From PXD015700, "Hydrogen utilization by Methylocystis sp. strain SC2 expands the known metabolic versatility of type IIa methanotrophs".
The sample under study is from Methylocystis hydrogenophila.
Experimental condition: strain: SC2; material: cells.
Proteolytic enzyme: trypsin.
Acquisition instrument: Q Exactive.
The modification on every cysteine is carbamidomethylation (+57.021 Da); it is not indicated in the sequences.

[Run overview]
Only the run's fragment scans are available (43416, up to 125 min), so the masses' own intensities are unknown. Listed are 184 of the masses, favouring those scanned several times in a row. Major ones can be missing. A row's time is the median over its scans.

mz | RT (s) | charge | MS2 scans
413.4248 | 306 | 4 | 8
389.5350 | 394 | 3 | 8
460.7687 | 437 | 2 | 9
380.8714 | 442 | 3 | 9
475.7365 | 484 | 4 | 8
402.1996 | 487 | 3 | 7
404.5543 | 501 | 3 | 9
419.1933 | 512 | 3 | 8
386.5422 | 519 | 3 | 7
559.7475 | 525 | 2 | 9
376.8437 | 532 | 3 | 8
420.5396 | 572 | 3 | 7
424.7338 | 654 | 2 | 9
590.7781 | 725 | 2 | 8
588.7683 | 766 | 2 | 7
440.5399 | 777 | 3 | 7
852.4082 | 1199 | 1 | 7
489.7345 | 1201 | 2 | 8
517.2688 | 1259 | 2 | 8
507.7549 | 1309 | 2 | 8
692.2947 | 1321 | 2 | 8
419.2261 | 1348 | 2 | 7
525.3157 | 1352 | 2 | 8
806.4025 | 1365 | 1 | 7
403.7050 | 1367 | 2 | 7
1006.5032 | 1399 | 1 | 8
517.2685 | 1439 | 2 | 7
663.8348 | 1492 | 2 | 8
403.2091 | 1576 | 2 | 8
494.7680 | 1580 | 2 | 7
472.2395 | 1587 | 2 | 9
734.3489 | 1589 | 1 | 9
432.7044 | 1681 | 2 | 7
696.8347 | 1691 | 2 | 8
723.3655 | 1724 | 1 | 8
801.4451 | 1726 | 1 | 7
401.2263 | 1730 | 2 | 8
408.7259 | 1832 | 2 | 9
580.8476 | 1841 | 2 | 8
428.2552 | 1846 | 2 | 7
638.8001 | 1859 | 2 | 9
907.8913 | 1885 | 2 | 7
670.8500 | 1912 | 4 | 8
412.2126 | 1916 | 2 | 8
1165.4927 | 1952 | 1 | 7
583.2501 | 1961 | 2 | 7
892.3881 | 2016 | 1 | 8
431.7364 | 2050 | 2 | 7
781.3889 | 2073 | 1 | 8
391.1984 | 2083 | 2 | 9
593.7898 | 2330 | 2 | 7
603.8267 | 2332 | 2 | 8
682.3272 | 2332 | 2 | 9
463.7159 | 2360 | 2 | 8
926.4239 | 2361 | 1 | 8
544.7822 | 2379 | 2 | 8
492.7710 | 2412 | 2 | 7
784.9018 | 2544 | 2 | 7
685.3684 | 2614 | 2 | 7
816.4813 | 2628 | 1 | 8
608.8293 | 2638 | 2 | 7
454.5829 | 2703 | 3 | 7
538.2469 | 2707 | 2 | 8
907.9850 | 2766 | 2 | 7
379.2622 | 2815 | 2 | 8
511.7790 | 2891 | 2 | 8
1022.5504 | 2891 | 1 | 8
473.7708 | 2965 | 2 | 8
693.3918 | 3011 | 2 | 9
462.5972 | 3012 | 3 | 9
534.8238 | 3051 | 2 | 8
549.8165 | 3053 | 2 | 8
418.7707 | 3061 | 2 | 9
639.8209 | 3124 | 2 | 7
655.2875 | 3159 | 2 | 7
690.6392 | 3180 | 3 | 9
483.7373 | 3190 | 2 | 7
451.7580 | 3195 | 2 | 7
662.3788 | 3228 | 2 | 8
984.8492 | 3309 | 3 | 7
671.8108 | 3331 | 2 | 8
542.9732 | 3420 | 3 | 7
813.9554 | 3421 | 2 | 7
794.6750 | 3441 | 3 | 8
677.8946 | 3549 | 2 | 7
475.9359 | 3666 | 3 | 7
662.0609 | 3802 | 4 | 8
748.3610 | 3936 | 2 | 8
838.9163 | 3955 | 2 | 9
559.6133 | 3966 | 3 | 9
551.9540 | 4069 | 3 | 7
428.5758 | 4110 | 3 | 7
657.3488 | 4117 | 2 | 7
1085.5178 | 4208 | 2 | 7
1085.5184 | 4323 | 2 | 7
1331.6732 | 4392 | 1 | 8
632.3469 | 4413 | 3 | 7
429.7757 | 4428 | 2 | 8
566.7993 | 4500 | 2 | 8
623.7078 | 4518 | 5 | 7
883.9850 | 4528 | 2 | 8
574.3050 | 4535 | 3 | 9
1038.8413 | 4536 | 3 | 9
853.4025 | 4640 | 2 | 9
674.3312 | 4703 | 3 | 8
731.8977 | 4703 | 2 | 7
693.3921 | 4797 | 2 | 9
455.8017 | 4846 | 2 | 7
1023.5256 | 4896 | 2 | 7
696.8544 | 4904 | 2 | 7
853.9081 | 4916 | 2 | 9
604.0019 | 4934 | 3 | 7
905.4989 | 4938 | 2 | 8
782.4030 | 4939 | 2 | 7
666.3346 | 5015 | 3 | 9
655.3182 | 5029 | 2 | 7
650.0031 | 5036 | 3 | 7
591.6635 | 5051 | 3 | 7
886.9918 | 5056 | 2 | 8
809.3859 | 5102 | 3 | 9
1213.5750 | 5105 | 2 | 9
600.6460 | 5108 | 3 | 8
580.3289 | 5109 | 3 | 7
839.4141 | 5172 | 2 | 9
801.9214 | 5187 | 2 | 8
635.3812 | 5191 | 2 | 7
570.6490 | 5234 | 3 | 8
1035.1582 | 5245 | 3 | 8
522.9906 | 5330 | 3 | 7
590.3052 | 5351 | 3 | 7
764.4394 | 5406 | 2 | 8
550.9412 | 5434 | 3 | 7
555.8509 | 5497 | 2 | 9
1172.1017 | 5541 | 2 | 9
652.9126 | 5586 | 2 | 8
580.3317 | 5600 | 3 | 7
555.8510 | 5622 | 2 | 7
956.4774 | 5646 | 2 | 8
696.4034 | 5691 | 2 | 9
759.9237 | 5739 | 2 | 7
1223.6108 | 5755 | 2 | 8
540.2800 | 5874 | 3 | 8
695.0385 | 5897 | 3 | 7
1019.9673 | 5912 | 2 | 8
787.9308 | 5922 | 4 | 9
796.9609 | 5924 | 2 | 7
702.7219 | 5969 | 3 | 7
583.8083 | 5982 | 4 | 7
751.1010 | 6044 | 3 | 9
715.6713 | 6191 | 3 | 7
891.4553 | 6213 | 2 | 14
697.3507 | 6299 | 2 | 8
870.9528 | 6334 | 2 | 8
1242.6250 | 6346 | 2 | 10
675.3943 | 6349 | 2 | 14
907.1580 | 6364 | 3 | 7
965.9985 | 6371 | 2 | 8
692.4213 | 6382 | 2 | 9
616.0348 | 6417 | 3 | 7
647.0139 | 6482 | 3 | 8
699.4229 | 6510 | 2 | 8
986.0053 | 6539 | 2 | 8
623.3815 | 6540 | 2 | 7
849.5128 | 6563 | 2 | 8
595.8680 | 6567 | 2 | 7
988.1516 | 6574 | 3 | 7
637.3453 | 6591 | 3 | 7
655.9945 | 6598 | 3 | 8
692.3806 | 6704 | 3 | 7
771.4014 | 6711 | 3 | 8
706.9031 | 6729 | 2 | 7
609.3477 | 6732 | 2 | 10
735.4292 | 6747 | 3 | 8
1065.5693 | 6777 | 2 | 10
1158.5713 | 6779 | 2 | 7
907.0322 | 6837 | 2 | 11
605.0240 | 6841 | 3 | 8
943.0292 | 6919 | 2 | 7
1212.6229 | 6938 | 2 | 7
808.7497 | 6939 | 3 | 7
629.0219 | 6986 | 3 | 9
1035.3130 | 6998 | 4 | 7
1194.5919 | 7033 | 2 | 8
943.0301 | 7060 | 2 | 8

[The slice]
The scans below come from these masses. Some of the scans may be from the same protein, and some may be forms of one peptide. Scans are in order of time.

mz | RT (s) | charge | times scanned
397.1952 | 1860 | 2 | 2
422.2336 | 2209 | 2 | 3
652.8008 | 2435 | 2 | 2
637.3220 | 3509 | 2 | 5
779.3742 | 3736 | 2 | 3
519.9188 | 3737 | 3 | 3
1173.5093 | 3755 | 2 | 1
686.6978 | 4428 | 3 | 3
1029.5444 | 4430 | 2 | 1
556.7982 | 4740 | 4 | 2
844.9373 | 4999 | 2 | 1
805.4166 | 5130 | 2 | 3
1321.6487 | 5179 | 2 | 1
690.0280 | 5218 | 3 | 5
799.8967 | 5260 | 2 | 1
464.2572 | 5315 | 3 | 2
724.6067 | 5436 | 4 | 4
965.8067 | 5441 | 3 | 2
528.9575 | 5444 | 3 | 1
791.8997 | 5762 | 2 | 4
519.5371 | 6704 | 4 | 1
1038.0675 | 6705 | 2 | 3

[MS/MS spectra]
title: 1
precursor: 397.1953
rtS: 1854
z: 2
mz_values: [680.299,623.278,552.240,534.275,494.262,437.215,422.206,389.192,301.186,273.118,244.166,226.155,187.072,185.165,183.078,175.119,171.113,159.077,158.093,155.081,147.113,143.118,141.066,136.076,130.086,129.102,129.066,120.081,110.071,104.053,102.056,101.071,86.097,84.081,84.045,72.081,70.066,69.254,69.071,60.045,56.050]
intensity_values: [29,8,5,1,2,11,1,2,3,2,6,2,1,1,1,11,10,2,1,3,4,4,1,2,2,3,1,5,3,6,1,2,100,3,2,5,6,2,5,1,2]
Annotation: 86.097 = imm L/I | 680.299 = y_6 | 175.119 = y_1 | 437.215 = y_3 | 171.113 = b_2 | 623.278 = y_5 | 120.081 = imm F | 552.240 = y_4 | 143.118 = a_2 | 101.071 = int. GA-CO | 273.118 = y_2-NH3 | 159.077 = int. AD-CO | 187.072 = int. AD | 158.093 = y_1-NH3 | 129.066 = int. GA
What it could be: {"IGADFDR": "confident, 99%"}

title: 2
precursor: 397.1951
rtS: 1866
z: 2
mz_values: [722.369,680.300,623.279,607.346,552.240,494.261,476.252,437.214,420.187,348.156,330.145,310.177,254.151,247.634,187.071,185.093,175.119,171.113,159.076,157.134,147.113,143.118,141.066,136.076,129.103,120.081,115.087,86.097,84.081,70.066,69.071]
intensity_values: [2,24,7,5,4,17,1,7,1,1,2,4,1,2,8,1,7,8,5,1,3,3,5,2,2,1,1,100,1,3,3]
The same precursor as scan 1 and at about the same time. Shared peaks include scan 1's b_2, y_1, y_3, y_4, y_5 and y_6.
Annotation: 86.097 = imm L/I | 680.300 = y_6 | 171.113 = b_2 | 187.071 = int. AD | 437.214 = y_3 | 623.279 = y_5 | 175.119 = y_1 | 159.076 = int. AD-CO | 552.240 = y_4 | 143.118 = a_2 | 120.081 = imm F | 420.187 = y_3-NH3
What it could be: {"IGADFDR": "confident, 99%"}

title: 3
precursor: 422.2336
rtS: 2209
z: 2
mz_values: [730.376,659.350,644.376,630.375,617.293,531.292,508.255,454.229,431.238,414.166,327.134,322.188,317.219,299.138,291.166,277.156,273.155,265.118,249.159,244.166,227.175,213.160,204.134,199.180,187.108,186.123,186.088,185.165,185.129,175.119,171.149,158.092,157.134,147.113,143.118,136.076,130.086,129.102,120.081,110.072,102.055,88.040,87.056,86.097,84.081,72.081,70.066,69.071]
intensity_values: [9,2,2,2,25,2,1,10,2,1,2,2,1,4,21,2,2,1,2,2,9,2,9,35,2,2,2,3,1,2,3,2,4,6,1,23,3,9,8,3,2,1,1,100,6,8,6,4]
Annotation: 86.097 = imm L/I | 199.180 = a_2 | 617.293 = y_5 | 136.076 = imm Y | 291.166 = y_3 | 454.229 = y_4 | 227.175 = b_2 | 204.134 = y_2 | 730.376 = y_6 | 129.102 = y_1-H2O | 147.113 = y_1 | 84.081 = imm K-NH3 | 299.138 = int. YY-CO | 130.086 = y_1-NH3 | 327.134 = int. YY | 249.159 = int. LY-CO | 277.156 = int. LY | 273.155 = y_3-H2O | 186.123 = y_2-H2O | 187.108 = y_2-NH3 | 414.166 = int. YYS
What it could be: {"ILYYSGK": "confident, 99%"}

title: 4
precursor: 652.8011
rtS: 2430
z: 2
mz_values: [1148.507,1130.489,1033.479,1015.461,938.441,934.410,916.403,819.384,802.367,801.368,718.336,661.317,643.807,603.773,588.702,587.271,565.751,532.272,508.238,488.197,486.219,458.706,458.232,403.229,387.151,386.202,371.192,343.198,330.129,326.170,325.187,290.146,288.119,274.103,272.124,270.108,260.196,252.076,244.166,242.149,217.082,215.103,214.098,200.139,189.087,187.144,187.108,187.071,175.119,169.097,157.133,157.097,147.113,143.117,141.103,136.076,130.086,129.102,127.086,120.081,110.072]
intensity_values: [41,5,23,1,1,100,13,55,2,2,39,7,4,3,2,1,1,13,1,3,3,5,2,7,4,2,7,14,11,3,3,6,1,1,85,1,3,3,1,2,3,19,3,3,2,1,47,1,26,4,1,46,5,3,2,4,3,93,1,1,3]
Annotation: 934.410 = y_8 | 129.102 = a_2 | 272.124 = b_3 | 819.384 = y_7 | 187.108 = int. VD-CO | 157.097 = b_2 | 1148.507 = y_10 | 718.336 = y_6 | 175.119 = y_1 | 1033.479 = y_9 | 215.103 = int. VD | 343.198 = a_4 | 532.272 = y_4 | 916.403 = y_8-H2O | 330.129 = int. DVD | 661.317 = y_5 | 403.229 = y_3 | 371.192 = b_4 | 290.146 = y_2 | 1130.489 = b_11 | 458.706 = y_8-H2O 2+ | 486.219 = b_5 | 217.082 = int. DT | 189.087 = int. DT-CO | 386.202 = y_3-NH3 | 801.368 = y_7-H2O | 274.103 = int. DTG | 508.238 = y_9-H2O 2+ | 270.108 = int. TGE-H2O | 565.751 = y_10-H2O 2+ | 1015.461 = b_10 | 288.119 = int. TGE | 187.071 = int. GE | 587.271 = b_6
What it could be: {"GVDVDTGEELDR": "confident, 99%"}

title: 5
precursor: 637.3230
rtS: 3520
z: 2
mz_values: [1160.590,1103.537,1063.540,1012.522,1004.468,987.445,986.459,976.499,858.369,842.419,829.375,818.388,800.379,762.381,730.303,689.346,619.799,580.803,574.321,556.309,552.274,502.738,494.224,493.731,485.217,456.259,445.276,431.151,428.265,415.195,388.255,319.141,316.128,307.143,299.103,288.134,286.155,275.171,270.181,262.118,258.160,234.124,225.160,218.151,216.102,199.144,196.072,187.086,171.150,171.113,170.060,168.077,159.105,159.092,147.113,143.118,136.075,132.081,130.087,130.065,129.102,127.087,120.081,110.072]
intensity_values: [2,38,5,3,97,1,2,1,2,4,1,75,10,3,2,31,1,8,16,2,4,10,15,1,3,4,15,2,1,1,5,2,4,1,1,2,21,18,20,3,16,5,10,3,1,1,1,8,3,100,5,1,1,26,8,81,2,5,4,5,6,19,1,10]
Annotation: 171.113 = b_2 | 1004.468 = y_9 | 143.118 = a_2 | 818.388 = y_8 | 1103.537 = y_10 | 689.346 = y_7 | 159.092 = imm W | 286.155 = int. VW | 270.181 = b_3 | 275.171 = y_3 | 258.160 = int. VW-CO | 574.321 = y_6 | 445.276 = y_5 | 494.224 = y_9-NH3 2+ | 800.379 = y_8-H2O | 502.738 = y_9 2+ | 147.113 = y_1 | 129.102 = y_1-H2O | 388.255 = y_4 | 316.128 = int. WE | 456.259 = b_4 | 552.274 = y_10 2+ | 130.087 = y_1-NH3 | 171.150 = int. VV-CO | 218.151 = y_2 | 288.134 = int. WE-CO | 556.309 = y_6-H2O | 986.459 = y_9-H2O | 415.195 = int. VWE | 987.445 = y_9-NH3 | 199.144 = int. VV | 493.731 = y_9-H2O 2+ | 428.265 = a_4 | 829.375 = b_7
What it could be: {"AVVWEDEGLGAK": "confident, 99%"}

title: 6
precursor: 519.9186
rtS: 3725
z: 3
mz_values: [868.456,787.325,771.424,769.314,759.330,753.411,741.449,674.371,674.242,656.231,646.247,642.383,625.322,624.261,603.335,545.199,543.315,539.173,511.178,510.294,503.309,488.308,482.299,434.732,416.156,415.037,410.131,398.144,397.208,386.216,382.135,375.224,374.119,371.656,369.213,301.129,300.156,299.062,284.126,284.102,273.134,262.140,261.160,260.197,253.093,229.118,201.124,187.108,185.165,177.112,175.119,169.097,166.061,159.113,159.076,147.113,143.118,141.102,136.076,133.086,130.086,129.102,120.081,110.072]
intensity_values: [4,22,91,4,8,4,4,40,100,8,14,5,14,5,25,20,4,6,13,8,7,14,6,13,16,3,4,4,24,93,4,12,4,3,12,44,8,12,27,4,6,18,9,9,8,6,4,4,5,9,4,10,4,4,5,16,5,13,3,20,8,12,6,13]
Annotation: 674.242 = b_5 | 386.216 = y_7 2+ | 771.424 = y_7 | 301.129 = b_2 | 674.371 = y_6 | 284.126 = int. PAD | 603.335 = y_5 | 397.208 = int. IPAD | 787.325 = b_6 | 545.199 = b_4 | 262.140 = y_2 | 416.156 = b_3 | 147.113 = y_1 | 646.247 = a_5 | 488.308 = y_4 | 625.322 = int. PADLLD | 110.072 = imm H | 141.102 = int. PA-CO | 511.178 = int. HDEE | 375.224 = y_3 | 129.102 = y_1-H2O | 169.097 = int. PA | 510.294 = int. PADLL | 759.330 = a_6 | 130.086 = y_1-NH3 | 253.093 = int. HD | 656.231 = b_5-H2O | 300.156 = int. ADL | 229.118 = int. DL | 273.134 = a_2 | 201.124 = int. DL-CO | 374.119 = int. DEE | 398.144 = b_3-H2O | 382.135 = int. HDE | 753.411 = y_7-H2O | 769.314 = b_6-H2O | 136.076 = imm Y
What it could be: {"YHDEEIPADLLDK": "confident, 99%"}

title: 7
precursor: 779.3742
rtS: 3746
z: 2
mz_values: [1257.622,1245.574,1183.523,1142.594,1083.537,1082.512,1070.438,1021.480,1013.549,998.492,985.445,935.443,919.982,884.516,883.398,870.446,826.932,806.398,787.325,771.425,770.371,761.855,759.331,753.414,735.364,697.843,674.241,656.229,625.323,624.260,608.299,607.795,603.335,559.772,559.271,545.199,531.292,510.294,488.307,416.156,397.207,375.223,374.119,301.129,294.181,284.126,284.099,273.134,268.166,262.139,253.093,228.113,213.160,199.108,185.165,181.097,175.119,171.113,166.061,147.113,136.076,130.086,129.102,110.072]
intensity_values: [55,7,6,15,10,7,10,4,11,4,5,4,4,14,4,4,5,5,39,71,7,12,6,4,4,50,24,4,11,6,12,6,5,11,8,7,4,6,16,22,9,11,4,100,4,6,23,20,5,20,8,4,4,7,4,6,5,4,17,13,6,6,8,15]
The same neutral mass as scan 6, in a different charge state and at about the same time. The peaks in common include scan 6's b_5, b_6, y_1, y_2, y_3, y_4, y_5 and y_7.
Annotation: 301.129 = b_2 | 771.425 = y_7 | 1257.622 = y_11 | 697.843 = y_12 2+ | 787.325 = b_6 | 674.241 = b_5 | 416.156 = b_3 | 262.139 = y_2 | 273.134 = a_2 | 488.307 = y_4 | 110.072 = imm H | 1142.594 = y_10 | 884.516 = y_8 | 147.113 = y_1 | 625.323 = int. PADLLD | 1013.549 = y_9 | 375.223 = y_3 | 1070.438 = b_9 | 397.207 = int. IPAD | 253.093 = int. HD | 129.102 = y_1-H2O | 770.371 = parent-H2O 2+ | 545.199 = b_4 | 136.076 = imm Y | 130.086 = y_1-NH3 | 759.331 = a_6 | 284.126 = int. PAD | 1183.523 = b_10 | 510.294 = int. PADLL | 603.335 = y_5 | 374.119 = int. DEE | 753.414 = y_7-H2O | 656.229 = b_5-H2O
What it could be: {"YHDEEIPADLLDK": "confident, 99%"}

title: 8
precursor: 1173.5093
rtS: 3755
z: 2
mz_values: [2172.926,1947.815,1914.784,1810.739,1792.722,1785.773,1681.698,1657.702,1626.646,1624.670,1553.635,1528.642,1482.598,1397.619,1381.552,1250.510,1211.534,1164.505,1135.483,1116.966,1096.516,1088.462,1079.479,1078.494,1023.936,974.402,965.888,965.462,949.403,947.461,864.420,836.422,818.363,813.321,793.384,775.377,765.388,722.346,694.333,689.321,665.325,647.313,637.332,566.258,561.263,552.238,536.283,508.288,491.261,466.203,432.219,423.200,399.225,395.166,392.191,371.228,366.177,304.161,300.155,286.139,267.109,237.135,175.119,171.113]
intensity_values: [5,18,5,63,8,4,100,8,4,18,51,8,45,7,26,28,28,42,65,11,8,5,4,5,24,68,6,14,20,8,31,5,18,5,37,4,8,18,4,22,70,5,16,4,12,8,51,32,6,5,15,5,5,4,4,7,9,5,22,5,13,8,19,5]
Annotation: 1681.698 = y_14 | 665.325 = b_6 | 974.402 = y_16 2+ | 1135.483 = y_8 | 1810.739 = y_15 | 536.283 = b_5 | 1553.635 = y_12 | 1482.598 = y_11 | 1164.505 = parent-H2O 2+ | 793.384 = b_8 | 508.288 = a_5 | 864.420 = b_9 | 1211.534 = b_12 | 1250.510 = y_9 | 1381.552 = y_10 | 1023.936 = y_17 2+ | 689.321 = y_5 | 300.155 = b_3 | 949.403 = y_7 | 175.119 = y_1 | 818.363 = y_6 | 1624.670 = y_13 | 722.346 = b_7 | 637.332 = a_6 | 432.219 = y_3 | 965.462 = b_10 | 267.109 = int. HE | 561.263 = y_4 | 1116.966 = y_19 2+ | 366.177 = int. EVH | 765.388 = a_8 | 1657.702 = b_15 | 1096.516 = b_11 | 1792.722 = y_15-H2O | 237.135 = int. VH | 947.461 = b_10-H2O | 1528.642 = b_14 | 1397.619 = b_13 | 371.228 = a_4 | 965.888 = y_16-NH3 2+ | 1088.462 = y_18 2+ | 171.113 = b_2 | 423.200 = int. GEVH | 304.161 = y_2 | 399.225 = b_4 | 286.139 = int. GEV | 1078.494 = b_11-H2O | 1914.784 = b_17 | 836.422 = a_9 | 647.313 = b_6-H2O | 775.377 = b_8-H2O | 395.166 = int. HEGA
What it could be: {"IGEVHEGAATMDWMEQEQER": "confident, 99%"}

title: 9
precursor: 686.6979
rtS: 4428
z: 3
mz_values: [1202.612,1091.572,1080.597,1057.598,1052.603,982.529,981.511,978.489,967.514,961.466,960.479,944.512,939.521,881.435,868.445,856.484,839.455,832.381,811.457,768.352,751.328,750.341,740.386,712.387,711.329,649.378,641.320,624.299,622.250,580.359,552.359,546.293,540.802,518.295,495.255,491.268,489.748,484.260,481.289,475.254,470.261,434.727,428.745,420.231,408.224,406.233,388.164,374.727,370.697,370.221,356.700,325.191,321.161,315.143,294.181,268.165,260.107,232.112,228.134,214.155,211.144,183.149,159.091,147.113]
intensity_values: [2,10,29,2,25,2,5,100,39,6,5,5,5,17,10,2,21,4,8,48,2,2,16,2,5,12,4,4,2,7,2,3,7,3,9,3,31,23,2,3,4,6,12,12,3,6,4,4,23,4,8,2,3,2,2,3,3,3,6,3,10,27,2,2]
Annotation: 978.489 = y_9 | 768.352 = y_7 | 967.514 = b_9 | 489.748 = y_9 2+ | 1080.597 = b_10 | 183.149 = int. PI-CO | 1052.603 = a_10 | 370.697 = b_7 2+ | 484.260 = b_9 2+ | 839.455 = b_8 | 881.435 = y_8 | 740.386 = b_7 | 420.231 = b_8 2+ | 1091.572 = y_10 | 211.144 = int. PI | 495.255 = y_4 | 811.457 = a_8 | 540.802 = b_10 2+ | 580.359 = b_6 | 228.134 = int. VQ | 961.466 = y_9-NH3 | 960.479 = y_9-H2O | 939.521 = a_9 | 711.329 = y_6 | 370.221 = b_4 | 388.164 = int. CVQ | 624.299 = y_5 | 546.293 = y_10 2+ | 268.165 = int. PIG | 408.224 = y_3 | 232.112 = int. CV-CO | 260.107 = int. CV | 475.254 = b_9-H2O 2+ | 294.181 = y_2 | 147.113 = y_1 | 1202.612 = y_11-NH3 | 552.359 = a_6 | 750.341 = y_7-H2O | 712.387 = a_7 | 751.328 = y_7-NH3
What it could be: {"VGGRPICVQLPIGSESNFK": "confident, 99%"}

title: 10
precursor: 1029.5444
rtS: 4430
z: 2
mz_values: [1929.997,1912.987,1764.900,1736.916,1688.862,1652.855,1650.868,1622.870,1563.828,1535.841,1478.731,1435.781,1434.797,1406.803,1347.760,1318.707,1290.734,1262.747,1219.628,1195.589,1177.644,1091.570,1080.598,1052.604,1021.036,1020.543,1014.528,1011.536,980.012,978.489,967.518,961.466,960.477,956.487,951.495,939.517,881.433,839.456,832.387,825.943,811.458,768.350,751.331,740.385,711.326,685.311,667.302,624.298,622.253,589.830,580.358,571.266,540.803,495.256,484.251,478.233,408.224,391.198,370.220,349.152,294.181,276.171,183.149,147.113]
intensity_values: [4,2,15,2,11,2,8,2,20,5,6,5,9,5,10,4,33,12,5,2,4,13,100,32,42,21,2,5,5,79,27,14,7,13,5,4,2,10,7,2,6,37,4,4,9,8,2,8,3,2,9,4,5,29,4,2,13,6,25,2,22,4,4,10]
Same neutral mass as scan 9, in a different charge state and at about the same time. Shared peaks include scan 9's y_3, y_4, y_5, y_6, y_7, y_8, y_9 and y_10.
Annotation: 1080.598 = b_10 | 978.489 = y_9 | 1021.036 = parent-NH3 2+ | 768.350 = y_7 | 1290.734 = b_12 | 1052.604 = a_10 | 495.256 = y_4 | 967.518 = b_9 | 370.220 = b_4 | 294.181 = y_2 | 1020.543 = parent-H2O 2+ | 1563.828 = b_15 | 1764.900 = b_17 | 961.466 = y_9-NH3 | 408.224 = y_3 | 1091.570 = y_10 | 956.487 = b_18 2+ | 1262.747 = a_12 | 1688.862 = y_15 | 1347.760 = b_13 | 839.456 = b_8 | 147.113 = y_1 | 580.358 = b_6 | 1434.797 = b_14 | 711.326 = y_6 | 1650.868 = b_16 | 624.298 = y_5 | 960.477 = y_9-H2O | 391.198 = y_3-NH3 | 811.458 = a_8 | 1478.731 = y_13 | 1219.628 = y_11 | 540.803 = b_10 2+ | 951.495 = y_17 2+ | 1535.841 = a_15 | 980.012 = y_18 2+ | 751.331 = y_7-NH3 | 740.385 = b_7 | 1318.707 = y_12 | 939.517 = a_9 | 1177.644 = b_11 | 276.171 = y_2-H2O | 881.433 = y_8 | 478.233 = y_4-NH3 | 825.943 = b_16 2+ | 1622.870 = a_16 | 349.152 = int. SNF | 1736.916 = a_17
What it could be: {"VGGRPICVQLPIGSESNFK": "confident, 99%"}

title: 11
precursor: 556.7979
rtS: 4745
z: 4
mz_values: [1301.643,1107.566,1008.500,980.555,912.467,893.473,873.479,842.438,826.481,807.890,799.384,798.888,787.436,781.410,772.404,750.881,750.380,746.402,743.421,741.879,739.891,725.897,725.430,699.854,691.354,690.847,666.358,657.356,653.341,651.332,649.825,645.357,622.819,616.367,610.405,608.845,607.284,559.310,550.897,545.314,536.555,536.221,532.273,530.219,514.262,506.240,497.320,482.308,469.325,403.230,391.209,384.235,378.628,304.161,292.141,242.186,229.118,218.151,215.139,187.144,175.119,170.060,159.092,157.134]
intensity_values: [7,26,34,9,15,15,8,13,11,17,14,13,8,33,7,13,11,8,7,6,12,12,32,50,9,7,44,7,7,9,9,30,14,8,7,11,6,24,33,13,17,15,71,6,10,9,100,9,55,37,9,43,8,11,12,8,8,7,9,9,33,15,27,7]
Annotation: 497.320 = b_4 | 532.273 = y_4 | 469.325 = a_4 | 699.854 = y_12 2+ | 666.358 = b_12 2+ | 384.235 = b_3 | 403.230 = y_3 | 1008.500 = y_8 | 175.119 = y_1 | 781.410 = b_14-H2O 2+ | 725.430 = b_6 | 645.357 = y_5 | 1107.566 = y_9 | 559.310 = b_10 2+ | 807.890 = y_14 2+ | 912.467 = y_16-NH3 2+ | 893.473 = y_7 | 799.384 = y_14-NH3 2+ | 622.819 = y_10 2+ | 750.881 = y_13 2+ iso1 | 798.888 = y_14-H2O 2+ | 292.141 = int. PGH | 739.891 = b_13 2+ | 608.845 = b_11 2+ | 750.380 = y_13 2+ | 304.161 = y_2 | 826.481 = b_7 | 514.262 = y_4-H2O | 215.139 = int. TI | 187.144 = int. TI-CO | 391.209 = int. PGHV | 651.332 = y_11 2+ | 980.555 = b_9 | 506.240 = int. PGHVD | 691.354 = y_12-H2O 2+ iso1 | 229.118 = int. ID | 746.402 = y_6 | 610.405 = b_5 | 1301.643 = y_11 | 690.847 = y_12-H2O 2+ | 657.356 = b_12-H2O 2+
What it could be: {"RLNIIDTPGHVDFTIEVER": "confident, 99%"}

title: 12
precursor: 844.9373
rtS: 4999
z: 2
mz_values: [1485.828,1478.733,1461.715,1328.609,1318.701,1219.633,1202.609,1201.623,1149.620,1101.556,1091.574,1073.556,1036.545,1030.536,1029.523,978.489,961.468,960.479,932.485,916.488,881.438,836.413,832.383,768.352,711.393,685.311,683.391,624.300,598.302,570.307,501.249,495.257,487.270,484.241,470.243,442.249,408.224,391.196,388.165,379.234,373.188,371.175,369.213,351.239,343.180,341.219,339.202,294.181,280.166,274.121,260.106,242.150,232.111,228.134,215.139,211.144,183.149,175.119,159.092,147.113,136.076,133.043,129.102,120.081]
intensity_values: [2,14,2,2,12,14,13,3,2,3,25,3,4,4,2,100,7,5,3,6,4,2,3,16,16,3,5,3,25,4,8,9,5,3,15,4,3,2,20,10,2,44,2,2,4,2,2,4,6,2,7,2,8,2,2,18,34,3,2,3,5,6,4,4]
Relative to scan 9, the neutral mass is about 369.21 Da lighter. Shared peaks include that scan's y_2, y_3, y_4, y_5, y_7, y_8, y_9 and y_10. Moved by the same mass: that scan's b_6 to 211.144 (b_2 here), b_7 to 371.175 (b_3 here), b_8 to 470.243 (b_4 here), b_9 to 598.302 (b_5 here), b_10 to 711.393 (b_6 here).
Annotation: 978.489 = y_9 | 371.175 = b_3 | 183.149 = a_2 | 1091.574 = y_10 | 598.302 = b_5 | 388.165 = int. CVQ | 211.144 = b_2 | 768.352 = y_7 | 711.393 = b_6 | 470.243 = b_4 | 1219.633 = y_11 | 1478.733 = y_13 | 1202.609 = y_11-NH3 | 1318.701 = y_12 | 495.257 = y_4 | 501.249 = int. ICVQ | 232.111 = int. CV-CO | 260.106 = int. CV | 961.468 = y_9-NH3 | 133.043 = imm C(cam) | 683.391 = a_6 | 960.479 = y_9-H2O | 120.081 = imm F | 881.438 = y_8 | 294.181 = y_2 | 343.180 = a_3 | 570.307 = a_5 | 129.102 = y_1-H2O | 442.249 = a_4 | 1201.623 = y_11-H2O | 624.300 = y_5 | 1073.556 = y_10-H2O | 408.224 = y_3 | 147.113 = y_1 | 484.241 = int. PIGSE | 242.150 = int. QL | 373.188 = int. ICV | 274.121 = int. IC | 1461.715 = y_13-NH3 | 339.202 = int. QLP | 228.134 = int. VQ | 341.219 = int. VQL | 391.196 = y_3-NH3
What it could be: {"PICVQLPIGSESNFK": "confident, 99%"}

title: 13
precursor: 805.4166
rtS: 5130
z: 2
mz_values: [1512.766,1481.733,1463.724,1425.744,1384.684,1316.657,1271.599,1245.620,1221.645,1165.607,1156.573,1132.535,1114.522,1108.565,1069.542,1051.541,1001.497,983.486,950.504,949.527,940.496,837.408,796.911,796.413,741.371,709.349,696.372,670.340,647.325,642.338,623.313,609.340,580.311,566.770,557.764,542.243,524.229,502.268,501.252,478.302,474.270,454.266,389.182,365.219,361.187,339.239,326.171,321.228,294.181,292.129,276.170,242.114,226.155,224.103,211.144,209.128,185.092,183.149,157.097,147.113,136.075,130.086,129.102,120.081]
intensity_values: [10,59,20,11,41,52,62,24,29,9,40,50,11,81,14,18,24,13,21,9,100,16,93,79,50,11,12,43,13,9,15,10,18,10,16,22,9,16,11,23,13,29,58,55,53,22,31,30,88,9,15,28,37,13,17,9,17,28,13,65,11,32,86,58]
Annotation: 940.496 = y_8 | 796.911 = parent-NH3 2+ | 294.181 = y_2 | 129.102 = y_1-H2O | 796.413 = parent-H2O 2+ | 147.113 = y_1 | 1271.599 = y_11 | 1481.733 = y_13 | 120.081 = imm F | 365.219 = y_3 | 1316.657 = b_12 | 1132.535 = b_10 | 741.371 = y_13 2+ | 670.340 = b_6 | 1384.684 = y_12 | 1156.573 = y_10 | 226.155 = b_2 | 130.086 = y_1-NH3 | 326.171 = int. PLD | 321.228 = b_3-H2O | 454.266 = b_4 | 183.149 = int. PL-CO | 1001.497 = b_9 | 1245.620 = b_11 | 478.302 = y_4 | 542.243 = int. PLDSE | 339.239 = b_3 | 1463.724 = b_13 | 211.144 = int. PL | 557.764 = b_10-H2O 2+ | 276.170 = y_2-H2O | 623.313 = b_11 2+ | 1069.542 = y_9 | 983.486 = b_9-H2O | 647.325 = int. PFSMLA | 696.372 = y_6 | 1114.522 = b_10-H2O | 501.252 = b_9 2+ | 609.340 = y_5 | 566.770 = b_10 2+ | 209.128 = b_2-NH3
What it could be: {"KPLDSEPFSMLAFK": "confident, 99%"}

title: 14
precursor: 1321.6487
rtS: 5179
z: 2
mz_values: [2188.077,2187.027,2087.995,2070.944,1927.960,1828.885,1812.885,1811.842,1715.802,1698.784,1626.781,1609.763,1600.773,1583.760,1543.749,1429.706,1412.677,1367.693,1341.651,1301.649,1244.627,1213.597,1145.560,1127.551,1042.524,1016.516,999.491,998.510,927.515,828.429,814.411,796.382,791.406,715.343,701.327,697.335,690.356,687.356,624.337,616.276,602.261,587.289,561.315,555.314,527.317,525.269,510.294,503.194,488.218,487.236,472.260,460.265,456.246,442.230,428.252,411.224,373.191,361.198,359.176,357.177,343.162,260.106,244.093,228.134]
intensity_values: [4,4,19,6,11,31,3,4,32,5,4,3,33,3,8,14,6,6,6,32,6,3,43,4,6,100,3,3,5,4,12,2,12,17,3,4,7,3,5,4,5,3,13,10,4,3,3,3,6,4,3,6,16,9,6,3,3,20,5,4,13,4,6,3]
Annotation: 1016.516 = y_8 | 1145.560 = y_9 | 1600.773 = y_14 | 1301.649 = y_11 | 1715.802 = y_15 | 1828.885 = y_16 | 361.198 = y_2 | 2087.995 = y_18 | 715.343 = b_7 | 456.246 = b_5 | 1429.706 = y_12 | 343.162 = int. DGAV | 561.315 = y_4 | 791.406 = y_6 | 814.411 = b_8 | 1927.960 = y_17 | 555.314 = b_6 | 1543.749 = y_13 | 690.356 = y_5 | 1412.677 = y_12-NH3 | 1244.627 = y_10 | 460.265 = y_3 | 1042.524 = b_10 | 1341.651 = b_13 | 428.252 = a_5 | 2070.944 = y_18-NH3 | 244.093 = int. DGA | 488.218 = int. CVLD | 359.176 = int. VCV | 1698.784 = y_15-NH3 | 697.335 = b_7-H2O | 1127.551 = y_9-H2O | 1811.842 = y_16-NH3 | 260.106 = int. VC | 1626.781 = b_16 | 527.317 = a_6 | 357.177 = int. LDGA | 1609.763 = b_16-NH3 | 228.134 = int. GAV | 472.260 = int. VCVL | 373.191 = int. CVL | 999.491 = y_8-NH3 | 1213.597 = b_12 | 998.510 = y_8-H2O
What it could be: {"VLDGAVCVLDGNQGVEPQTETVWR": "confident, 99%"}

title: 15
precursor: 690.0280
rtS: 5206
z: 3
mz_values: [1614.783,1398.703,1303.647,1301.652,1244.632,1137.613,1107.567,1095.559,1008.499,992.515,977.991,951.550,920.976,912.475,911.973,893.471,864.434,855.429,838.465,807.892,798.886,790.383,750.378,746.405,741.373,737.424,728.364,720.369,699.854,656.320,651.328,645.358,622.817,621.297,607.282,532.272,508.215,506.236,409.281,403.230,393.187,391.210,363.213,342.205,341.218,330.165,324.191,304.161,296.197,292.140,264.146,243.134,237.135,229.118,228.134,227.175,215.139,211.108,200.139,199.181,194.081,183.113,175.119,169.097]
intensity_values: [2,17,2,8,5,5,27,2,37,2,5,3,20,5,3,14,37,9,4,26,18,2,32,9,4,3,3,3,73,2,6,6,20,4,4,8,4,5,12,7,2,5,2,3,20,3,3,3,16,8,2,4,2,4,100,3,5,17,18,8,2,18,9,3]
Relative to scan 11, this peptide measures about 156.10 Da lighter. Recurring here: that scan's y_8, y_9, y_10 2+, y_11, y_11 2+, y_12 2+, y_13 2+ and y_14 2+. Moved by the same mass: scan 11's b_3 to 228.134 (b_2 here), b_4 to 341.218 (b_3 here).
Annotation: 228.134 = b_2 | 699.854 = y_12 2+ | 864.434 = y_15 2+ | 1008.499 = y_8 | 750.378 = y_13 2+ | 1107.567 = y_9 | 807.892 = y_14 2+ | 622.817 = y_10 2+ | 920.976 = y_16 2+ | 341.218 = b_3 | 200.139 = a_2 | 798.886 = y_14-H2O 2+ | 211.108 = b_2-NH3 | 1398.703 = y_12 | 893.471 = y_7 | 175.119 = y_1 | 855.429 = y_15-H2O 2+ | 746.405 = y_6 | 532.272 = y_4 | 1301.652 = y_11 | 292.140 = int. PGH | 199.181 = int. II-CO | 403.230 = y_3 | 651.328 = y_11 2+ | 645.358 = y_5 | 391.210 = int. PGHV | 1244.632 = y_10 | 912.475 = y_16-H2O 2+ iso1 | 506.236 = int. PGHVD | 977.991 = y_17 2+ | 215.139 = int. TI | 741.373 = y_13-H2O 2+ | 243.134 = int. IE | 229.118 = int. ID | 911.973 = y_16-H2O 2+ | 227.175 = int. II | 342.205 = int. IID | 304.161 = y_2 | 324.191 = b_3-NH3 | 330.165 = int. IDT | 237.135 = int. HV | 1614.783 = y_14 | 393.187 = int. TPGH
What it could be: {"LNIIDTPGHVDFTIEVER": "confident, 99%"}

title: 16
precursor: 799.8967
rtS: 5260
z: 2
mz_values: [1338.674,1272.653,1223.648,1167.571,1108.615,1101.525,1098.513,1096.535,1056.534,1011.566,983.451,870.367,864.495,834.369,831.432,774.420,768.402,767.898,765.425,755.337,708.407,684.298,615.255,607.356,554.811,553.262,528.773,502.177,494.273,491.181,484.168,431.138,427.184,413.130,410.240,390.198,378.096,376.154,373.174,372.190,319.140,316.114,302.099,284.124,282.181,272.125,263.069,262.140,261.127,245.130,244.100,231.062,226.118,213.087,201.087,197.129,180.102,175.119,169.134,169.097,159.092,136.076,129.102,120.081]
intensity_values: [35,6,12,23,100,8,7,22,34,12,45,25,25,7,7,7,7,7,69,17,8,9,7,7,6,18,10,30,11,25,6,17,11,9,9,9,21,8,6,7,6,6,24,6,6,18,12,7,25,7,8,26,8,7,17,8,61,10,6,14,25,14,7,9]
Annotation: 1108.615 = y_10 | 765.425 = y_7 | 1338.674 = y_12 | 491.181 = b_4 | 864.495 = y_8 | 261.127 = b_2 | 378.096 = int. M(ox)DD | 1223.648 = y_11 | 1011.566 = y_9 | 494.273 = y_4 | 427.184 = b_4-CH4SO | 175.119 = y_1 | 120.081 = imm F | 376.154 = b_3 | 708.407 = y_6 | 197.129 = b_2-CH4SO | 768.402 = parent-CH4SO 2+ iso1 | 834.369 = b_7 | 607.356 = y_5 | 767.898 = parent-CH4SO 2+ | 554.811 = y_10 2+
What it could be: {"IM(ox)DDPFVGTITFAR": "confident, 99%"}

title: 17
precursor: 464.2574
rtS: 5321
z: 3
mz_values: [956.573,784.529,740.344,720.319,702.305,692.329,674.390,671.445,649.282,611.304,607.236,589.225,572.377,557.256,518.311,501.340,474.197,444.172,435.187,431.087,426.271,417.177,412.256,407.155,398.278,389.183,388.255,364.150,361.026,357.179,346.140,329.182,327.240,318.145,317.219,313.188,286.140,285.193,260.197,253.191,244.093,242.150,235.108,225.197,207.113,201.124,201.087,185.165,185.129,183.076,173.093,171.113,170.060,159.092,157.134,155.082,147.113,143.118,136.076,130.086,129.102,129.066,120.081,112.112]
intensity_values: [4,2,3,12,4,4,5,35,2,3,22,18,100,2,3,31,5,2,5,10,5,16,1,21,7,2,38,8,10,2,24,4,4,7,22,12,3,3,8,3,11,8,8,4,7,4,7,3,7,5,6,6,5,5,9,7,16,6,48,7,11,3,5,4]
Annotation: 572.377 = y_6 | 136.076 = imm Y | 388.255 = y_4 | 671.445 = y_7 | 501.340 = y_5 | 346.140 = b_3-H2O | 607.236 = b_6 | 317.219 = y_3 | 407.155 = int. YAGD | 589.225 = b_6-H2O | 417.177 = b_4-H2O | 147.113 = y_1 | 720.319 = b_7 | 313.188 = int. ALAG | 244.093 = int. AGD | 129.102 = y_1-H2O | 157.134 = int. AL-CO | 235.108 = int. AY | 364.150 = b_3 | 242.150 = int. LAG | 260.197 = y_2 | 201.087 = b_2 | 185.129 = int. AL | 207.113 = int. AY-CO | 130.086 = y_1-NH3 | 171.113 = int. VA | 143.118 = int. VA-CO | 173.093 = a_2 | 474.197 = b_5-H2O | 183.076 = b_2-H2O | 435.187 = b_4 | 692.329 = a_7 | 702.305 = b_7-H2O | 956.573 = y_10 | 286.140 = int. GDI | 129.066 = int. AG | 784.529 = y_8 | 357.179 = int. AGDI
What it could be: {"EAYAGDIVALAGLK": "confident, 99%"}

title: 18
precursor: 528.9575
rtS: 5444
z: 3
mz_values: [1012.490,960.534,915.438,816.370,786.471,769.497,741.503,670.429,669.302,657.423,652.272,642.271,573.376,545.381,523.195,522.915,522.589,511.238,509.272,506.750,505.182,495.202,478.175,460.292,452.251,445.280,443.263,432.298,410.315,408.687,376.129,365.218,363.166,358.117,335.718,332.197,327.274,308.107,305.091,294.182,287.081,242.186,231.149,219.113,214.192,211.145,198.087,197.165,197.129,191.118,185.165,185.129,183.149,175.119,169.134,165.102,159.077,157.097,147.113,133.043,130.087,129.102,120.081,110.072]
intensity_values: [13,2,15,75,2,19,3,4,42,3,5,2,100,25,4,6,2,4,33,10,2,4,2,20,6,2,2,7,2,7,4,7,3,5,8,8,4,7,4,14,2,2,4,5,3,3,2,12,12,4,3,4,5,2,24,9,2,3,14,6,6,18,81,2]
Annotation: 573.376 = b_5 | 120.081 = imm F | 816.370 = y_7 | 669.302 = y_6 | 509.272 = y_5 | 545.381 = a_5 | 169.134 = int. PV-CO | 460.292 = b_4 | 769.497 = b_7 | 129.102 = y_1-H2O | 915.438 = y_8 | 294.182 = y_2 | 147.113 = y_1 | 1012.490 = y_9 | 197.129 = int. PV | 506.750 = y_9 2+ | 335.718 = b_6 2+ | 332.197 = int. IAF | 408.687 = y_7 2+ | 308.107 = int. FC | 432.298 = a_4 | 365.218 = y_3 | 133.043 = imm C(cam) | 130.087 = y_1-NH3 | 452.251 = y_4 | 219.113 = int. AF | 652.272 = y_6-NH3 | 183.149 = int. IP-CO | 376.129 = int. CGSA | 305.091 = int. CGS | 191.118 = int. AF-CO | 670.429 = b_6 | 185.129 = int. IA | 214.192 = a_2 | 363.166 = int. GSAF | 741.503 = a_7 | 211.145 = int. IP | 287.081 = int. CGS-H2O | 242.186 = b_2 | 445.280 = int. IAFI | 443.263 = b_4-NH3 | 159.077 = int. SA
What it could be: {"KIAFIPVFCGSAFK": "confident, 99%"}

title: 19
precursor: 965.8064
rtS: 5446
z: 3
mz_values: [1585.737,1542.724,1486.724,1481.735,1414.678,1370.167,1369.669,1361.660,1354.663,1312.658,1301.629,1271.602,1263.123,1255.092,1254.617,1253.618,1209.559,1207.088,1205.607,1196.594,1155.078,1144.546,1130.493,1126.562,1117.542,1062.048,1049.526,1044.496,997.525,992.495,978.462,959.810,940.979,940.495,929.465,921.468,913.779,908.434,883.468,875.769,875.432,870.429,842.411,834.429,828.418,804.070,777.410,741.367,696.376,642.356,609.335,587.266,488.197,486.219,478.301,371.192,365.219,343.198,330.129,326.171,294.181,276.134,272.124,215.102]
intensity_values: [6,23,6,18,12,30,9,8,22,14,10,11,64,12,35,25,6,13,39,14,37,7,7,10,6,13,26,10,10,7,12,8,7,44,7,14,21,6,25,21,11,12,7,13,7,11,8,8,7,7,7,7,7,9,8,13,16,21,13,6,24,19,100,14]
Compared with scan 13, the neutral mass is about 1285.58 Da heavier. Shared peaks include scan 13's y_3, y_4, y_5, y_6, y_8, y_11, y_13 and y_13 2+. Shifted by that mass, divided by the ion's charge: that scan's b_10 2+ to 1209.559 (b_22 2+ here).
Annotation: 272.124 = b_3 | 1263.123 = y_22 2+ | 940.495 = y_8 | 1205.607 = y_21 2+ | 1155.078 = y_20 2+ | 1254.617 = y_22-NH3 2+ | 1370.167 = y_24 2+ | 883.468 = y_15 2+ | 294.181 = y_2 | 913.779 = y_24 3+ | 343.198 = a_4 | 875.769 = y_23 3+ iso1 | 1481.735 = y_13 | 365.219 = y_3 | 1196.594 = y_21-H2O 2+ | 215.102 = int. VD | 1312.658 = y_23 2+ | 1062.048 = y_18 2+ | 330.129 = int. DVD | 371.192 = b_4 | 870.429 = b_16 2+ | 1414.678 = b_13 | 978.462 = b_18 2+ | 1271.602 = y_11 | 875.432 = y_23 3+ | 1301.629 = b_24 2+ | 997.525 = y_17 2+ | 1126.562 = y_19 2+ | 486.219 = b_5 | 959.810 = parent-H2O 3+ | 741.367 = y_13 2+ | 478.301 = y_4 | 1361.660 = y_24-NH3 2+ | 940.979 = y_16 2+ | 609.335 = y_5 | 1130.493 = b_11 | 587.266 = b_6 | 696.376 = y_6 | 326.171 = int. PLD | 1209.559 = b_22 2+
What it could be: {"GVDVDTGEELDRKPLDSEPFSMLAFK": "confident, 99%"}

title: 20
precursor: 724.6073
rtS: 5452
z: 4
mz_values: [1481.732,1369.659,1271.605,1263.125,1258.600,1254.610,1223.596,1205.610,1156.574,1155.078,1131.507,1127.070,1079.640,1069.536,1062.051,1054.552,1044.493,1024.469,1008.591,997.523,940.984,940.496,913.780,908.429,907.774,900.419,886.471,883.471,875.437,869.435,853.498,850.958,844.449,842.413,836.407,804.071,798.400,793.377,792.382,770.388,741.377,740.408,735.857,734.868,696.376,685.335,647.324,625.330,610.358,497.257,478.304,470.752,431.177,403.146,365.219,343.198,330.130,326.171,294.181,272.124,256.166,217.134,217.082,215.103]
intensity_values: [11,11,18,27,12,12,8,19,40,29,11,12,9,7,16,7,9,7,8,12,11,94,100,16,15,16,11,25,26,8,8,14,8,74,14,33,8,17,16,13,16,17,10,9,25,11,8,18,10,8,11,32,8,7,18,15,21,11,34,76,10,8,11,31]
The same neutral mass as scan 19, in a different charge state and at about the same time. Shared peaks include scan 19's y_16 2+, y_17 2+, y_18 2+, y_20 2+, y_21 2+, y_22 2+, y_23 3+ and y_24 3+.
Annotation: 913.780 = y_24 3+ | 940.496 = y_8 | 272.124 = b_3 | 842.413 = y_22 3+ | 1156.574 = y_10 | 294.181 = y_2 | 804.071 = y_21 3+ | 470.752 = y_8 2+ | 215.103 = int. VD | 1155.078 = y_20 2+ | 1263.125 = y_22 2+ | 875.437 = y_23 3+ | 696.376 = y_6 | 883.471 = y_15 2+ | 330.130 = int. DVD | 1205.610 = y_21 2+ | 365.219 = y_3 | 1271.605 = y_11 | 1062.051 = y_18 2+ | 741.377 = y_13 2+ | 770.388 = y_20 3+ | 997.523 = y_17 2+ | 1254.610 = y_22-NH3 2+ | 1481.732 = y_13 | 217.082 = int. DT | 326.171 = int. PLD | 940.984 = y_16 2+ | 478.304 = y_4 | 431.177 = int. DVDT | 647.324 = int. PFSMLA | 1069.536 = y_9 | 403.146 = int. DTGE
What it could be: {"GVDVDTGEELDRKPLDSEPFSMLAFK": "confident, 99%"}

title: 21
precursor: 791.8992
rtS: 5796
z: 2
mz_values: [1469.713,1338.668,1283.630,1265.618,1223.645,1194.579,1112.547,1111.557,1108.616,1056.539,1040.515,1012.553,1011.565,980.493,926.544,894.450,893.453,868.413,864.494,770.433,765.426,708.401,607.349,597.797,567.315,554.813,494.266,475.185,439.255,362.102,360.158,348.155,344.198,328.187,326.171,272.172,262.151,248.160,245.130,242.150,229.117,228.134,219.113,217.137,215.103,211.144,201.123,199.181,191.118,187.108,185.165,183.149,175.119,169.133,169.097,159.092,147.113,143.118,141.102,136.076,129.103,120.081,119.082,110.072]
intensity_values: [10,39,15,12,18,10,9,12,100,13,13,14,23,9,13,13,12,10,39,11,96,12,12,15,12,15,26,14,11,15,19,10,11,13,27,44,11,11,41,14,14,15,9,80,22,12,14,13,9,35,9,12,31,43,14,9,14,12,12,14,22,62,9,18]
Compared with scan 16, the neutral mass is about 16.00 Da lighter. Shared peaks include that scan's y_6, y_7, y_8, y_9, y_10, y_10 2+, y_11 and y_12. Moved by the same mass: scan 16's b_2 to 245.130, b_3 to 360.158, b_4 to 475.185.
Annotation: 1108.616 = y_10 | 765.426 = y_7 | 217.137 = a_2 | 120.081 = imm F | 245.130 = b_2 | 864.494 = y_8 | 1338.668 = y_12 | 175.119 = y_1 | 494.266 = y_4 | 1011.565 = y_9 | 360.158 = b_3 | 1223.645 = y_11 | 554.813 = y_10 2+ | 362.102 = int. MDD | 475.185 = b_4 | 708.401 = y_6 | 607.349 = y_5 | 344.198 = int. PFV | 1469.713 = y_13 | 191.118 = int. FA-CO | 219.113 = int. FA
What it could be: {"IMDDPFVGTITFAR": "confident, 99%"}

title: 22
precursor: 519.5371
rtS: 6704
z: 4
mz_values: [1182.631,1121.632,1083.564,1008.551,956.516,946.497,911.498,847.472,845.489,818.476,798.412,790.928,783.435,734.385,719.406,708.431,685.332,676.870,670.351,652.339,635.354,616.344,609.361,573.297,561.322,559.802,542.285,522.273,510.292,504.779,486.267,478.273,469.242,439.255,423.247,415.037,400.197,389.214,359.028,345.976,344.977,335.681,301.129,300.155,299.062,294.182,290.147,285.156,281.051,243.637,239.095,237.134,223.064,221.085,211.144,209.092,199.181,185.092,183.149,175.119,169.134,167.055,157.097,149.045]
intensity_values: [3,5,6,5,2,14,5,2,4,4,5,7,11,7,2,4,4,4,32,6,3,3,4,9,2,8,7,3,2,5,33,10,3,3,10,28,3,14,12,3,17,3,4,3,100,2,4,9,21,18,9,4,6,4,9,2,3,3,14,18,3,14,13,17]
Annotation: 486.267 = y_4 | 670.351 = y_6 | 243.637 = y_4 2+ | 175.119 = y_1 | 389.214 = y_3 | 946.497 = y_8 | 157.097 = b_2 | 783.435 = y_7 | 478.273 = b_5-NH3 | 285.156 = b_3 | 573.297 = y_5 | 542.285 = y_9 2+ | 790.928 = y_14 2+ | 734.385 = y_13 2+ | 652.339 = y_6-H2O | 1083.564 = y_9 | 609.361 = int. PLLDAV | 676.870 = y_12 2+ | 290.147 = y_2 | 439.255 = int. PLLD | 335.681 = y_6 2+ | 300.155 = int. LDA | 1182.631 = y_10 | 469.242 = y_4-NH3 | 400.197 = int. VHY | 847.472 = y_15 2+ | 510.292 = int. PLLDA
What it could be: {"GVQPLLDAVVHYLPSPVDR": "confident, 99%"}

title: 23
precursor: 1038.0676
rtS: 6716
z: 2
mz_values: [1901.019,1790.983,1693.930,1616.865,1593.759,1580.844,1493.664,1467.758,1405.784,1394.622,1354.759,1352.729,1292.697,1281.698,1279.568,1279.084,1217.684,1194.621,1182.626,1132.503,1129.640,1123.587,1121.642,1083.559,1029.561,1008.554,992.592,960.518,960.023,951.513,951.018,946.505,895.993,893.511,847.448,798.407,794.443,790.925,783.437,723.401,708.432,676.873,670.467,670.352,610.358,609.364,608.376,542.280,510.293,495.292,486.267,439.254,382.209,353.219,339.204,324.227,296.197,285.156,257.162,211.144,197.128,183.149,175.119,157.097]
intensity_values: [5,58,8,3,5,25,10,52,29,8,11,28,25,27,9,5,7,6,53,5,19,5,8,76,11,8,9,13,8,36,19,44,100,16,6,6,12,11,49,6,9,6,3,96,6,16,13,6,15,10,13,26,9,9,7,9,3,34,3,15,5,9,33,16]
Same neutral mass as scan 22, in a different charge state and at about the same time. Recurring here: that scan's y_6, y_7, y_8, y_9, y_9 2+, y_10, y_12 2+ and y_14 2+.
Annotation: 895.993 = y_16 2+ | 670.352 = y_6 | 1083.559 = y_9 | 1790.983 = y_16 | 1182.626 = y_10 | 1467.758 = y_13 | 783.437 = y_7 | 946.505 = y_8 | 951.513 = y_17-NH3 2+ | 285.156 = b_3 | 175.119 = y_1 | 1405.784 = b_13 | 1352.729 = y_12 | 1281.698 = y_11 | 439.254 = int. PLLD | 1292.697 = b_12 | 1580.844 = y_14 | 1129.640 = b_11 | 951.018 = b_18 2+ | 157.097 = b_2 | 609.364 = int. PLLDAV | 893.511 = b_9 | 510.293 = int. PLLDA | 211.144 = int. PL | 960.518 = y_17 2+ iso1 | 486.267 = y_4 | 608.376 = b_6 | 794.443 = b_8 | 1029.561 = parent-NH3 2+ | 790.925 = y_14 2+ | 495.292 = b_5 | 382.209 = b_4 | 183.149 = int. PL-CO | 324.227 = int. PLL | 1693.930 = y_15 | 960.023 = y_17 2+ | 339.204 = int. QPL | 676.873 = y_12 2+ | 723.401 = b_7 | 542.280 = y_9 2+ | 1901.019 = b_18 | 197.128 = int. PV | 257.162 = a_3
What it could be: {"GVQPLLDAVVHYLPSPVDR": "confident, 99%"}

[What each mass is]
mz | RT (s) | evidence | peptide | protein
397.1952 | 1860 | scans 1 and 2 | IGADFDR | fusA
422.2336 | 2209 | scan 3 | ILYYSGK | fusA
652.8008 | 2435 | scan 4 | GVDVDTGEELDR | fusA
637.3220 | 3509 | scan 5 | AVVWEDEGLGAK | fusA
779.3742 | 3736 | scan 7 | YHDEEIPADLLDK | fusA
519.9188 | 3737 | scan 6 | YHDEEIPADLLDK | fusA
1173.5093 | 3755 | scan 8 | IGEVHEGAATMDWMEQEQER | fusA
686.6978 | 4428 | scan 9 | VGGRPICVQLPIGSESNFK | fusA
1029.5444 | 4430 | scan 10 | VGGRPICVQLPIGSESNFK | fusA
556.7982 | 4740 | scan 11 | RLNIIDTPGHVDFTIEVER | fusA
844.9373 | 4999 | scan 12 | PICVQLPIGSESNFK | fusA
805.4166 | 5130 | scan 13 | KPLDSEPFSMLAFK | fusA
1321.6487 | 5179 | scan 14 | VLDGAVCVLDGNQGVEPQTETVWR | fusA
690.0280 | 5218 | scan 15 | LNIIDTPGHVDFTIEVER | fusA
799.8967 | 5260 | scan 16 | IM(ox)DDPFVGTITFAR | fusA
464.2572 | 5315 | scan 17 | EAYAGDIVALAGLK | a variant or close relative of fusA
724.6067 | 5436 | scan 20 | GVDVDTGEELDRKPLDSEPFSMLAFK | fusA
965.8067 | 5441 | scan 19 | GVDVDTGEELDRKPLDSEPFSMLAFK | fusA
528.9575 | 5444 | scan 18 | KIAFIPVFCGSAFK | fusA
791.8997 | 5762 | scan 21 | IMDDPFVGTITFAR | fusA
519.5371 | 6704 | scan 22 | GVQPLLDAVVHYLPSPVDR | fusA
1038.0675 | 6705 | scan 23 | GVQPLLDAVVHYLPSPVDR | fusA

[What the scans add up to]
- Scans 1, 2, 3, 4, 5, 6, 7, 8, 9, 10, 11, 12, 13, 14, 15, 16, 17, 18, 19, 20, 21, 22 and 23: 17 peptides of Elongation factor G (fusA, A0A3G8M7C7, Methylocystis rosea) or of its close relatives.